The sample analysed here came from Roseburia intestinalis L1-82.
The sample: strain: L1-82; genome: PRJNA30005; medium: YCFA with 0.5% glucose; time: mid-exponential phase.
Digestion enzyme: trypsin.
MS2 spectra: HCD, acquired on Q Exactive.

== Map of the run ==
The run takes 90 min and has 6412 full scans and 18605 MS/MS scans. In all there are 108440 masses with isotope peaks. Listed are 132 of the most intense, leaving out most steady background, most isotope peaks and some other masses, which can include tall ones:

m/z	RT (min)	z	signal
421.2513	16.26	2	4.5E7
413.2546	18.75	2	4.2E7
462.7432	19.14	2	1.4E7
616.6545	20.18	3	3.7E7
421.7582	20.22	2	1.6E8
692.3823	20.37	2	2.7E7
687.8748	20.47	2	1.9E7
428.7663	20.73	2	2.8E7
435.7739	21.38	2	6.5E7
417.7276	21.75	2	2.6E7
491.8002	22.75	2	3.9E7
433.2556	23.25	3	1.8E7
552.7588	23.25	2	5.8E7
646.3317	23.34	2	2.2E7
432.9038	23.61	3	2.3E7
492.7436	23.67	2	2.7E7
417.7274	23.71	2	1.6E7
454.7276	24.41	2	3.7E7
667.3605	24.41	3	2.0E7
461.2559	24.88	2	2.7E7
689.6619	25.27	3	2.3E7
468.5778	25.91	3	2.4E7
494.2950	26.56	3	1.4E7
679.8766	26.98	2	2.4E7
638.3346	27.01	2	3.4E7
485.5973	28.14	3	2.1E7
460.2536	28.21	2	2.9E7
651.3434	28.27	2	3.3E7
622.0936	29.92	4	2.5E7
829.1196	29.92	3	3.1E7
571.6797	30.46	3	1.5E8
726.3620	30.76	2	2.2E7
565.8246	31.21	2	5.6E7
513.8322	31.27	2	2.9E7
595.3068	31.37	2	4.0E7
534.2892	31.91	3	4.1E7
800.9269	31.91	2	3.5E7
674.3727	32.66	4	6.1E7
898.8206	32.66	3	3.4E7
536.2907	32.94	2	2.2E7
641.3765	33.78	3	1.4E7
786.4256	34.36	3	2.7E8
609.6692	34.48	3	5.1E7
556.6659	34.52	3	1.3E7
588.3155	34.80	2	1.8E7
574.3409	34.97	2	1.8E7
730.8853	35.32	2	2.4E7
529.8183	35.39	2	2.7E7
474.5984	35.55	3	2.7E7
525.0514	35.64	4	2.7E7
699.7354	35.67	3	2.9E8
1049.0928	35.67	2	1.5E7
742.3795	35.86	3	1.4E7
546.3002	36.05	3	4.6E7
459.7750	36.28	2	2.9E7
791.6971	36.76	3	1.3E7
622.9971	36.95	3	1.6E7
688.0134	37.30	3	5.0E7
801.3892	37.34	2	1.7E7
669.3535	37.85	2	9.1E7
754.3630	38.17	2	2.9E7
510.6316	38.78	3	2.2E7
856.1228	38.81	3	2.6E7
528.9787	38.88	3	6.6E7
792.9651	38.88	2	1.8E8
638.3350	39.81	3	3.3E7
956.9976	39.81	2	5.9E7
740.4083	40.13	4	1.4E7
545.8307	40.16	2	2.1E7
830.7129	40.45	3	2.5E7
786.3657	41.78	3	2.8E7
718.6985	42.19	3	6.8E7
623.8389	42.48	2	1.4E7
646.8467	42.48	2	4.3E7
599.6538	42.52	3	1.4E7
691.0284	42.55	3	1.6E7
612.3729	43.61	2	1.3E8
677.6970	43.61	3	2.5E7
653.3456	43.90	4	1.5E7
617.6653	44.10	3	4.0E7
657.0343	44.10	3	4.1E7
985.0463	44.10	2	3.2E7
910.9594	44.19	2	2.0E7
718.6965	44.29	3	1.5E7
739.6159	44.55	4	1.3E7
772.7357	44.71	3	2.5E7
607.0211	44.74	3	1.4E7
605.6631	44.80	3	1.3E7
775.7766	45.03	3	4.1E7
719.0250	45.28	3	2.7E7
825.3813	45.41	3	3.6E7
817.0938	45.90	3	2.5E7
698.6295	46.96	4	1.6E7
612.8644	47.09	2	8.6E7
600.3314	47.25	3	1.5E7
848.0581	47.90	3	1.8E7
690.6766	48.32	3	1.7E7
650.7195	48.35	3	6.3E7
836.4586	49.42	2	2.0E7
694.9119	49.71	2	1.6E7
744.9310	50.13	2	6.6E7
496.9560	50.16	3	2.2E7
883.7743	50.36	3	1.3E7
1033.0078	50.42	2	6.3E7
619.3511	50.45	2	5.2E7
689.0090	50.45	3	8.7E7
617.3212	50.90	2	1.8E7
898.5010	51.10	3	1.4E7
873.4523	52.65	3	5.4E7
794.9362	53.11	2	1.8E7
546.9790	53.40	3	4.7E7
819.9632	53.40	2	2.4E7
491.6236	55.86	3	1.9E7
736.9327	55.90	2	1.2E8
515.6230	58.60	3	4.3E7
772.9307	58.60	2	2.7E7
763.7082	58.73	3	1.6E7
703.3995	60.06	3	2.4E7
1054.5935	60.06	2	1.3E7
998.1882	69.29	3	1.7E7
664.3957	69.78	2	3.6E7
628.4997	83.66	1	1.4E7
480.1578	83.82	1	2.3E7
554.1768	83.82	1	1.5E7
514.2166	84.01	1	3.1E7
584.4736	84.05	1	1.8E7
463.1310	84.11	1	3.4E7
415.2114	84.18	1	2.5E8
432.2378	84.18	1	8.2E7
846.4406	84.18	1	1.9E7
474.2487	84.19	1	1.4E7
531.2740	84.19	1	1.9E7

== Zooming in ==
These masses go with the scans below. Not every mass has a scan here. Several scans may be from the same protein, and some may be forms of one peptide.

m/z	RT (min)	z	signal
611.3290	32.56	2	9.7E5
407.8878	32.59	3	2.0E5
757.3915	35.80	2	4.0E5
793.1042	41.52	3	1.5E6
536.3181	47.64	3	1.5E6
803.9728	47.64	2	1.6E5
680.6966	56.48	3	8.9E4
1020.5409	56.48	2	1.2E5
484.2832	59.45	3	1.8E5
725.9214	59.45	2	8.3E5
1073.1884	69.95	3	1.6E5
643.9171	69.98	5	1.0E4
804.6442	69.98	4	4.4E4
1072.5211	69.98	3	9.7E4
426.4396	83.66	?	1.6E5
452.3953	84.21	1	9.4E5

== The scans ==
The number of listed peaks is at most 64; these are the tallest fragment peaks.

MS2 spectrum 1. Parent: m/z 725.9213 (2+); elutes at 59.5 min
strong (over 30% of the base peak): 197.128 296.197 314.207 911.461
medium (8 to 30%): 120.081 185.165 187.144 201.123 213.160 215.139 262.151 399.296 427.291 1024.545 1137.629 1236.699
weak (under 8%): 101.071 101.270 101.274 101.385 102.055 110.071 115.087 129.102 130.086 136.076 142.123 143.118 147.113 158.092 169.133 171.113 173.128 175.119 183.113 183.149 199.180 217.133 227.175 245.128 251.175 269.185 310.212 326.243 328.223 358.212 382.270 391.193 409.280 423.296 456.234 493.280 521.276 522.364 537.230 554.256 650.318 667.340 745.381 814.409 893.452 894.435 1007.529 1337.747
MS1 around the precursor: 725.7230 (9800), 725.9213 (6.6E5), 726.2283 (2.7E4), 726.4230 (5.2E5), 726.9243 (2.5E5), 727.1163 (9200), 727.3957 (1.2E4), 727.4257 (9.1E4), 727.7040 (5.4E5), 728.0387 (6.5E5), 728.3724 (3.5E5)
Annotation: 102.055: immonium E; 120.081: immonium F; 136.076: immonium Y; 158.092: y1-NH3; 173.128: int TV-CO; 175.119: y1; 183.113: int TV-H2O; 185.165: int VI-CO; 187.144: a2; 197.128: b2-H2O; 199.180: int II-CO; 201.123: int TV; 213.160: int VI; 215.139: b2; 217.133: int PF-CO; 227.175: int II; 245.128: int PF; 262.151: y2; 296.197: b3-H2O; 314.207: b3; 326.243: int VII; 358.212: int IPF; 391.193: y3; 399.296: a4; 409.280: b4-H2O; 423.296: int VIIP; 427.291: b4; 456.234: y7++; 521.276: int PFLY; 522.364: b5-H2O; 537.230: y4-NH3; 554.256: y4; 650.318: y5-NH3; 667.340: y5; 814.409: y6; 893.452: y7-H2O; 894.435: y7-NH3; 911.461: y7; 1024.545: y8; 1137.629: y9; 1236.699: y10; 1337.747: y11
Suggested sequence: ITVIIPFLYESR (confident)
Source protein: ribose-phosphate diphosphokinase (prs, C7G8B8)

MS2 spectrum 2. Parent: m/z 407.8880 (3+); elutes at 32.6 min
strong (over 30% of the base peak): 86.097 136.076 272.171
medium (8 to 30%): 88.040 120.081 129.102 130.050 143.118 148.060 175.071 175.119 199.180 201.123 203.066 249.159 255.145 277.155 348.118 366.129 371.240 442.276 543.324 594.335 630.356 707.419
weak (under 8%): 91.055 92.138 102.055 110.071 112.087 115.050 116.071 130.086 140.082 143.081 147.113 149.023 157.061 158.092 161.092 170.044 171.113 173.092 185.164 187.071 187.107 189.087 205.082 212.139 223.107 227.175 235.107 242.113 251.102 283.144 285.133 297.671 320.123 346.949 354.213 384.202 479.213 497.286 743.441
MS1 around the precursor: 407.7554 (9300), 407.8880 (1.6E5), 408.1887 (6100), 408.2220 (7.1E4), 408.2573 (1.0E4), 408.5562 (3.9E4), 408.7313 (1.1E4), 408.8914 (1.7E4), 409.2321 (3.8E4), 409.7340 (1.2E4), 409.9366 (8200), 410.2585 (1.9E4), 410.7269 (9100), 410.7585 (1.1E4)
Annotation: 86.097: immonium L/I; 88.040: a1; 112.087: immonium R-NH3; 136.076: immonium Y; 143.118: int AV-CO; 158.092: y1-NH3; 161.092: int ST-CO; 171.113: int AV; 173.092: int TA; 175.071: a2; 175.119: y1; 189.087: int ST; 199.180: int II-CO; 201.123: int IS; 203.066: b2; 223.107: int SY-CO; 227.175: int II; 249.159: int YI-CO; 251.102: int SY; 255.145: y2-NH3; 272.171: y2; 277.155: int YI; 348.118: b3-H2O; 354.213: y3-NH3; 366.129: b3; 371.240: y3; 442.276: y4; 479.213: b4; 543.324: y5; 630.356: y6; 743.441: y7
Suggested sequence: DSYIISTAVPR (confident)
Source protein: ribose-phosphate diphosphokinase (prs, C7G8B8)

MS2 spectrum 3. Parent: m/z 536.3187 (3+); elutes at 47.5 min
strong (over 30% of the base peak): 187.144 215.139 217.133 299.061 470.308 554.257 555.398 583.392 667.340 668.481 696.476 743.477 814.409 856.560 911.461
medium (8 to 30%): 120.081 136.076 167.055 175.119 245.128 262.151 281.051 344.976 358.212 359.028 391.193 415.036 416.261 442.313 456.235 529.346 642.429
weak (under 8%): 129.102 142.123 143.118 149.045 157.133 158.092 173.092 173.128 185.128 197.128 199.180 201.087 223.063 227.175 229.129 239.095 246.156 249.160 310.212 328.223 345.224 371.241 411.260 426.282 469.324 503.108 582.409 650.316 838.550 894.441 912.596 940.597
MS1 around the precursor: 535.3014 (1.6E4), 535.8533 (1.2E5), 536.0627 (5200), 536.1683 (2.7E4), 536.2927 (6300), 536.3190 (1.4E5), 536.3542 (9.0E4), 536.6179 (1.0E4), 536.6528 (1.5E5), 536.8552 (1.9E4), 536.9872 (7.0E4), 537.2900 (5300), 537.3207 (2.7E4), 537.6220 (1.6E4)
Compared with scan 1, the neutral mass is about 156.11 Da heavier. The peaks in common include scan 1's y1, y2, y3, y4, y5, y6, y7 and y7++. Moved by the same mass: scan 1's b2 to 371.241 (b3 here), b3 to 470.308 (b4 here), b4 to 583.392 (b5 here).
Annotation: 120.081: immonium F; 136.076: immonium Y; 158.092: y1-NH3; 175.119: y1; 187.144: int IT-CO; 197.128: int IT-H2O; 199.180: int II-CO; 215.139: int IT; 217.133: int PF-CO; 227.175: int II; 245.128: int PF; 262.151: y2; 358.212: int IPF; 371.241: b3; 391.193: y3; 442.313: a4; 456.235: y7++; 470.308: b4; 554.257: y4; 555.398: a5; 583.392: b5; 650.316: y5-NH3; 667.340: y5; 668.481: a6; 696.476: b6; 814.409: y6; 894.441: y7-NH3; 911.461: y7; 912.596: a8; 940.597: b8
Suggested sequence: RITVIIPFLYESR (confident)
Source protein: ribose-phosphate diphosphokinase (prs, C7G8B8)

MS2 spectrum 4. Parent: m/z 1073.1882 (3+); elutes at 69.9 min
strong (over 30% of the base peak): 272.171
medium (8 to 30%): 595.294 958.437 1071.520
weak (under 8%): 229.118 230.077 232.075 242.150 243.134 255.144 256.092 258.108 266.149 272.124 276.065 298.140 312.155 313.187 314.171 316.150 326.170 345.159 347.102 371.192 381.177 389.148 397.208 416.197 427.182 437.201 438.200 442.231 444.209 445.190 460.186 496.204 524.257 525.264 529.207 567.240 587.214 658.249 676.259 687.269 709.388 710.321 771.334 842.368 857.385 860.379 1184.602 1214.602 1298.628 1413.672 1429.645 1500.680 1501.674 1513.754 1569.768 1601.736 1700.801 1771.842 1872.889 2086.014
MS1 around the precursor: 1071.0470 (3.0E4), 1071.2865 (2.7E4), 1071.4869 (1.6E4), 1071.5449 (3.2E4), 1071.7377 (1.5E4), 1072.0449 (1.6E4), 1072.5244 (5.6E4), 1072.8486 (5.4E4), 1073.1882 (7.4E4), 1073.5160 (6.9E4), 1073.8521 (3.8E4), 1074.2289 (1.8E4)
Annotation: 229.118: int LD; 230.077: int DN; 232.075: int C[+57.0215]A; 242.150: int LQ; 243.134: int EL; 255.144: y2-NH3; 258.108: int QE; 272.124: int GVD; 272.171: y2; 276.065: int DC[+57.0215]; 298.140: int SLD-H2O; 312.155: b3-H2O; 313.187: int ALQ; 316.150: int SLD; 345.159: int C[+57.0215]AL; 347.102: int DC[+57.0215]A; 371.192: int LQE; 389.148: int LDC[+57.0215]; 416.197: int C[+57.0215]ALA; 427.182: b4-H2O; 442.231: int ALQE; 445.190: b4; 460.186: int LDC[+57.0215]A; 524.257: y4; 525.264: y4 iso1; 587.214: b5-H2O; 595.294: y5; 658.249: b6-H2O; 676.259: b6; 710.321: y6; 771.334: b7-H2O; 842.368: b8-H2O; 857.385: y7; 860.379: b8; 958.437: y8; 1071.520: y9; 1184.602: y10; 1413.672: y12; 1569.768: y14; 1700.801: y15; 1771.842: y16; 1872.889: y17
Suggested sequence: ESLDC[+57.0215]ALALQELTAMGVDNIITFDAHDPR with an M+2 precursor (probable) or ESLDC[+57.0215]ALALQ[+0.9840]ELTAMGVDNIITFDAHDPR with an M+1 precursor (unlikely)
The 1 Da shift has two readings: isotope or deamidation.
Source protein: ribose-phosphate diphosphokinase (prs, C7G8B8)

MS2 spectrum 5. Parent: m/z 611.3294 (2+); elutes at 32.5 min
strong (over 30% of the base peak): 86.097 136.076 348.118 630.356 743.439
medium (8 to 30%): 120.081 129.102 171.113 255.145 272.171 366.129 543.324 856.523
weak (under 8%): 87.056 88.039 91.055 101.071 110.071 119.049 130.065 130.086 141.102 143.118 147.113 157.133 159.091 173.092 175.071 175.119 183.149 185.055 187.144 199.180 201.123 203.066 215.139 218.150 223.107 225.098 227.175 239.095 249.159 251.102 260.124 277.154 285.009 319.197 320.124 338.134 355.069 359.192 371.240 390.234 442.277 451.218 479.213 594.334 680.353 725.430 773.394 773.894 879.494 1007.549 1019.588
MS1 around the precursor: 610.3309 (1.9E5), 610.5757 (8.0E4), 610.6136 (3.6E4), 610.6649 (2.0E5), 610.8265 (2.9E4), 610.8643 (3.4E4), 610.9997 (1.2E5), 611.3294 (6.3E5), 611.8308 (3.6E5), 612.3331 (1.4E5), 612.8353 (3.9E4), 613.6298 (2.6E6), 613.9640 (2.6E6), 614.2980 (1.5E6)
Same neutral mass as scan 2, at another charge and at about the same time. The peaks in common include scan 2's b4, y1, y2, y3, y4, y5, y6 and y7.
Annotation: 86.097: immonium L/I; 88.039: a1; 136.076: immonium Y; 143.118: int AV-CO; 171.113: int AV; 173.092: int TA; 175.071: a2; 175.119: y1; 185.055: b2-H2O; 199.180: int II-CO; 201.123: int IS; 203.066: b2; 223.107: int SY-CO; 227.175: int II; 249.159: int YI-CO; 251.102: int SY; 255.145: y2-NH3; 260.124: int STA; 272.171: y2; 277.154: int YI; 338.134: a3; 348.118: b3-H2O; 359.192: int STAV; 366.129: b3; 371.240: y3; 442.277: y4; 451.218: a4; 479.213: b4; 543.324: y5; 630.356: y6; 725.430: y7-H2O; 743.439: y7; 856.523: y8; 1019.588: y9
Suggested sequence: DSYIISTAVPR (confident)
Source protein: ribose-phosphate diphosphokinase (prs, C7G8B8)

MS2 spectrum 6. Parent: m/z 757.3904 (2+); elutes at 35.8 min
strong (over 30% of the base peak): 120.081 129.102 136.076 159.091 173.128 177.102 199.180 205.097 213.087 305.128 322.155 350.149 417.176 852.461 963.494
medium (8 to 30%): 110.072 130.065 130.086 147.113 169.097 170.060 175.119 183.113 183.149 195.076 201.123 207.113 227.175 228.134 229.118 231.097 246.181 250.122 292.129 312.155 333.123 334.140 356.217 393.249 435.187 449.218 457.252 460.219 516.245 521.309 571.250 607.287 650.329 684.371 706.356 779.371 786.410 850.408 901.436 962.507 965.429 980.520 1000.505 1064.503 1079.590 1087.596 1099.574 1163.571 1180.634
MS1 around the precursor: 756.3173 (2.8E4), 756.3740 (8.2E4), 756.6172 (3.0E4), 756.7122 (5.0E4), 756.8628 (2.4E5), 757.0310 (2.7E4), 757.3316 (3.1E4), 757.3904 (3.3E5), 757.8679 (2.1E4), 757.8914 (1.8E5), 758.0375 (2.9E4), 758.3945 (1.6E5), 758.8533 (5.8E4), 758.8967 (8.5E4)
Annotation: 120.081: immonium F; 129.102: y1-H2O; 130.086: y1-NH3; 136.076: immonium Y; 147.113: y1; 169.097: int PA; 173.128: int TV-CO; 177.102: a2; 183.113: int TV-H2O; 201.123: int TV; 205.097: b2; 213.087: int ET-H2O; 228.134: int VQ; 231.097: int ET; 246.181: y2; 292.129: int YQ; 334.140: b3; 393.249: y3; 417.176: b4-H2O; 435.187: b4; 460.219: int QPAY; 516.245: b5-H2O; 521.309: y4; 607.287: int PAYQF; 684.371: y5; 706.356: int PAYQFV; 852.461: y7; 963.494: y8-NH3; 980.520: y8; 1079.590: y9; 1180.634: y10
Suggested sequence: GFETVQPAYQFVK (confident)
Source protein: ribose-phosphate diphosphokinase (prs, C7G8B8)
Probable second peptide in the scan: WYVVDAEGM[+15.9949]TLGR, charge 2, m/z 756.86; its peaks: 175.119: y1; 350.149: b2; 449.218: b3; 650.329: y6; 779.371: y7; 850.408: y8; 965.429: y9; 1064.503: y10; 1163.571: y11

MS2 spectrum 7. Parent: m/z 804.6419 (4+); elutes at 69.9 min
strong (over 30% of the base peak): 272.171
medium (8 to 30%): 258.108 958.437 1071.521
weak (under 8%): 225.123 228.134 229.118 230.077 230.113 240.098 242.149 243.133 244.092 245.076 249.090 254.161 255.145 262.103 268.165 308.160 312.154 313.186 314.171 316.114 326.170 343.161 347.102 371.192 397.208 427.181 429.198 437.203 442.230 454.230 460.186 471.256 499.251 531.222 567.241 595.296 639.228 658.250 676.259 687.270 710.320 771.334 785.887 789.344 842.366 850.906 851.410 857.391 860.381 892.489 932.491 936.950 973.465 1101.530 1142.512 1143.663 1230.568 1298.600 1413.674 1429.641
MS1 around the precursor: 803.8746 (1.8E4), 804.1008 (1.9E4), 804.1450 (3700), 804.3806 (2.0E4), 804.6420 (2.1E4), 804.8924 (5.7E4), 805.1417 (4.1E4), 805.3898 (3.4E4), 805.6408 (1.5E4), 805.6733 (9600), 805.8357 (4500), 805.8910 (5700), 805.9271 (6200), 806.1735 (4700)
Annotation: 225.123: int EL-H2O; 228.134: int NI; 229.118: int LD; 230.077: int DN; 230.113: int QE-CO; 240.098: int QE-H2O; 242.149: int LQ; 243.133: int EL; 254.161: y2-H2O; 255.145: y2-NH3; 258.108: int QE; 272.171: y2; 312.154: b3-H2O; 313.186: int ALQ; 343.161: int DNI; 347.102: int DC[+57.0215]A; 371.192: int LQE; 427.181: b4-H2O; 429.198: y7++; 442.230: int ALQE; 460.186: int LDC[+57.0215]A; 595.296: y5; 658.250: b6-H2O; 676.259: b6; 710.320: y6; 771.334: b7-H2O; 789.344: b7; 842.366: b8-H2O; 850.906: y15++; 851.410: y15++ iso1; 857.391: y7; 860.381: b8; 936.950: y17++; 958.437: y8; 973.465: b9; 1071.521: y9; 1101.530: b10; 1230.568: b11; 1413.674: y12
Suggested sequence: ESLDC[+57.0215]ALALQELTAMGVDNIITFDAHDPR (confident)
Source protein: ribose-phosphate diphosphokinase (prs, C7G8B8)

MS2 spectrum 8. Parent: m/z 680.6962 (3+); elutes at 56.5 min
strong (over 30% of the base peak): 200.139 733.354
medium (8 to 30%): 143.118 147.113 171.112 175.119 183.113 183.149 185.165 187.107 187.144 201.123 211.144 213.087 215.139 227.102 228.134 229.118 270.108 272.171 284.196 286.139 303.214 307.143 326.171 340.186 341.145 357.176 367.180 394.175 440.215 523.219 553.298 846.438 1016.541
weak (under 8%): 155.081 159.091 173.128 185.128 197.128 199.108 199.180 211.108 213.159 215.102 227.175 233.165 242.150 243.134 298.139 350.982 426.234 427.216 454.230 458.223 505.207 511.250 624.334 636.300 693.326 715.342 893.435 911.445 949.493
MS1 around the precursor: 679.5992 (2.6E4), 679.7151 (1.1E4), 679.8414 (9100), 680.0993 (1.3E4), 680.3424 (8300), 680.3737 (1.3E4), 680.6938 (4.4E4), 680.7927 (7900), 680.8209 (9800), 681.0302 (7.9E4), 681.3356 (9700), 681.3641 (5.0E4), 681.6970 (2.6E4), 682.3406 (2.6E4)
Annotation: 143.118: int LG-CO; 147.113: y1; 171.112: int LG; 183.149: int LP-CO; 185.128: int AL; 187.144: int TL-CO; 197.128: int TL-H2O; 199.180: int LI-CO; 200.139: a2; 211.108: b2-NH3; 211.144: int LP; 213.087: int PD; 215.139: int TL; 227.175: int LI; 228.134: b2; 242.150: int GAL; 243.134: int LE; 270.108: int PDG; 284.196: int LGL; 307.143: y2; 326.171: int LPD; 340.186: int PLE; 341.145: int PDGA; 357.176: b3; 367.180: y6++; 394.175: y3; 427.216: int TLPD; 440.215: b4-H2O; 454.230: int PDGAL; 458.223: b4; 505.207: y4-H2O; 511.250: int PDGALG; 523.219: y4; 553.298: b5-H2O; 636.300: y5; 715.342: y6-H2O; 733.354: y6; 846.438: y7; 893.435: b9-H2O; 911.445: b9; 1016.541: y9
Suggested sequence: NLETLPDGALGLIPLESC[+57.0215]K (confident)
Source protein: ribose-phosphate diphosphokinase (prs, C7G8B8)

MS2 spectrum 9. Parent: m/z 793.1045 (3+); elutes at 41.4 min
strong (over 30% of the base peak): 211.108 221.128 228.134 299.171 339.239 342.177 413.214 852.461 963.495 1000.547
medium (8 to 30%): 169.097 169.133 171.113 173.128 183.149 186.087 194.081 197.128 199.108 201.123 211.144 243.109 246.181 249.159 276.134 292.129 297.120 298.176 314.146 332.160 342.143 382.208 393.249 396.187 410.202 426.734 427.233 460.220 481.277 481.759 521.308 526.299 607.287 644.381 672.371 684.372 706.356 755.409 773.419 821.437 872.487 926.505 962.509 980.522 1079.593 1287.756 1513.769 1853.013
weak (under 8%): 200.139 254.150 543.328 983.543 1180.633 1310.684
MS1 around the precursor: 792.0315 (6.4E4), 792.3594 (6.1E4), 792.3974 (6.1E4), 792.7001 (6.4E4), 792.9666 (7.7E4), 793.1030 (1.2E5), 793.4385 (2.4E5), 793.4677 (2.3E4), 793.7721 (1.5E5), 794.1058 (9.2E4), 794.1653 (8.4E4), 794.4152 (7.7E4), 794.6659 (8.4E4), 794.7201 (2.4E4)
Against scan 6, this peptide measures about 863.53 Da heavier. The peaks in common include that scan's y2, y3, y4, y5, y7, y8, y9 and y10.
Annotation: 169.097: int PA; 173.128: int TV-CO; 183.149: int IP-CO; 186.087: int NA; 197.128: y3++; 200.139: a2; 201.123: int TV; 211.108: b2-NH3; 211.144: int IP; 228.134: b2; 243.109: int QN; 246.181: y2; 276.134: int QF; 292.129: int YQ; 299.171: int NAI; 314.146: int QNA; 332.160: int PAY; 339.239: int PLK; 342.177: b3; 393.249: y3; 396.187: b4-NH3; 413.214: b4; 426.734: y7++; 427.233: int QNAI; 460.220: int QPAY; 521.308: y4; 526.299: b5; 543.328: int PLKGF; 607.287: int PAYQF; 672.371: int PLKGFE; 684.372: y5; 706.356: int PAYQFV; 755.409: y6; 821.437: y14++; 852.461: y7; 926.505: y16++; 963.495: y8-NH3; 980.522: y8; 1079.593: y9; 1180.633: y10; 1513.769: y13
Suggested sequence: VQNAIPLKGFETVQPAYQFVK (confident)
Source protein: ribose-phosphate diphosphokinase (prs, C7G8B8)

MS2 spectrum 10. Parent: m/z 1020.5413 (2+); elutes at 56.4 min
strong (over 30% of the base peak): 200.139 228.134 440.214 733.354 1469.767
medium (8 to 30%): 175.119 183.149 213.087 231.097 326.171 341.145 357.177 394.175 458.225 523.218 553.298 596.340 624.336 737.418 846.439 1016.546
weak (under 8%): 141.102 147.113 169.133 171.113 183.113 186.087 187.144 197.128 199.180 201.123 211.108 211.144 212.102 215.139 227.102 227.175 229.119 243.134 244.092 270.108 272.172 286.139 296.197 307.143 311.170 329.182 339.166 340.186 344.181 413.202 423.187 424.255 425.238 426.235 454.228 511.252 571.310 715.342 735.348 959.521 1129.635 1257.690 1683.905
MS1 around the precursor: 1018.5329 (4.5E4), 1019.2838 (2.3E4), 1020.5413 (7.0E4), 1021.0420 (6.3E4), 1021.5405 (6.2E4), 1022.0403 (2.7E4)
Same neutral mass as scan 8, in a different charge state and at about the same time. Recurring here: scan 8's b4, y1, y2, y3, y4, y6, y7 and y9.
Annotation: 147.113: y1; 171.113: int LG; 183.149: int LP-CO; 187.144: int TL-CO; 197.128: int TL-H2O; 199.180: int LI-CO; 200.139: a2; 211.108: b2-NH3; 211.144: int LP; 213.087: int PD; 215.139: int TL; 227.175: int LI; 228.134: b2; 231.097: int ET; 243.134: int LE; 244.092: int DGA; 270.108: int PDG; 307.143: y2; 326.171: int LPD; 329.182: a3; 339.166: b3-H2O; 340.186: int PLE; 341.145: int PDGA; 344.181: int LET; 357.177: b3; 394.175: y3; 440.214: b4-H2O; 454.228: int PDGAL; 458.225: b4; 511.252: int PDGALG; 523.218: y4; 553.298: b5-H2O; 571.310: b5; 715.342: y6-H2O; 733.354: y6; 846.439: y7; 959.521: y8; 1016.546: y9; 1129.635: y10; 1257.690: y12; 1469.767: y14; 1683.905: y16
Suggested sequence: NLETLPDGALGLIPLESC[+57.0215]K (confident)
Source protein: ribose-phosphate diphosphokinase (prs, C7G8B8)

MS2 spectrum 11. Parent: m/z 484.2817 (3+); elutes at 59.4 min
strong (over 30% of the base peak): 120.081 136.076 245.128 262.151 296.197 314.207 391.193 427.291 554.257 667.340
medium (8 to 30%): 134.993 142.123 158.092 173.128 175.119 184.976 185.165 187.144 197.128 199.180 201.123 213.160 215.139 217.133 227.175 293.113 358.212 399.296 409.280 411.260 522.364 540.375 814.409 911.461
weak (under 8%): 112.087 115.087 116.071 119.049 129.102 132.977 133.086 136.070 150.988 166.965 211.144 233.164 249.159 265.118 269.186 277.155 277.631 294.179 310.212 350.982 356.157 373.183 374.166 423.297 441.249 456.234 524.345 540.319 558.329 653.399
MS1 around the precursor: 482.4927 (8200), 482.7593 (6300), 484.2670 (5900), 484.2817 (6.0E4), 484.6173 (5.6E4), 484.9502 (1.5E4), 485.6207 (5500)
Same neutral mass as scan 1, in a different charge state and at about the same time. Shared peaks include scan 1's y1, y2, y3, y4, y5, y6, y7 and y7++.
Annotation: 112.087: immonium R-NH3; 120.081: immonium F; 136.076: immonium Y; 158.092: y1-NH3; 173.128: int TV-CO; 175.119: y1; 185.165: int VI-CO; 187.144: a2; 197.128: b2-H2O; 199.180: int II-CO; 201.123: int TV; 211.144: int IP; 213.160: int VI; 215.139: b2; 217.133: int PF-CO; 227.175: int II; 245.128: int PF; 249.159: int LY-CO; 262.151: y2; 265.118: int YE-CO; 277.155: int LY; 277.631: y4++; 293.113: int YE; 296.197: b3-H2O; 314.207: b3; 358.212: int IPF; 373.183: y3-H2O; 374.166: y3-NH3; 391.193: y3; 399.296: a4; 409.280: b4-H2O; 423.297: int VIIP; 427.291: b4; 456.234: y7++; 522.364: b5-H2O; 540.375: b5; 554.257: y4; 667.340: y5; 814.409: y6; 911.461: y7
Suggested sequence: ITVIIPFLYESR (confident)
Source protein: ribose-phosphate diphosphokinase (prs, C7G8B8)

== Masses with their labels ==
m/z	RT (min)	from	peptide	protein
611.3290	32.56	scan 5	DSYIISTAVPR	prs
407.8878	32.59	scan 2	DSYIISTAVPR	prs
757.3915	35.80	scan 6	GFETVQPAYQFVK	prs
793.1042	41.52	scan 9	VQNAIPLKGFETVQPAYQFVK	prs
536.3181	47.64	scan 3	RITVIIPFLYESR	prs
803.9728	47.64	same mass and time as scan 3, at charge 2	RITVIIPFLYESR	prs
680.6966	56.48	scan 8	NLETLPDGALGLIPLESC[+57.0215]K	prs
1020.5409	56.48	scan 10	NLETLPDGALGLIPLESC[+57.0215]K	prs
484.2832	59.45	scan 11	ITVIIPFLYESR	prs
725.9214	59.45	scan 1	ITVIIPFLYESR	prs
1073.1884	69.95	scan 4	ESLDC[+57.0215]ALALQELTAMGVDNIITFDAHDPR with an M+2 precursor	prs
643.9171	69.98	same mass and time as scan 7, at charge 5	ESLDC[+57.0215]ALALQELTAMGVDNIITFDAHDPR	prs
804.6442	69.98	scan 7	ESLDC[+57.0215]ALALQELTAMGVDNIITFDAHDPR	prs
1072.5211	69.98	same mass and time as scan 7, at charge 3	ESLDC[+57.0215]ALALQELTAMGVDNIITFDAHDPR	prs
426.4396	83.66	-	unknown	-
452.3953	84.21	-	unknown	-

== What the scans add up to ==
- Scans 1, 2, 3, 4, 5, 6, 7, 8, 9, 10 and 11: 7 peptides of ribose-phosphate diphosphokinase (prs, C7G8B8). These scans cover residues 7-25, 58-68, 131-143 and 151-200 of its 392 residues.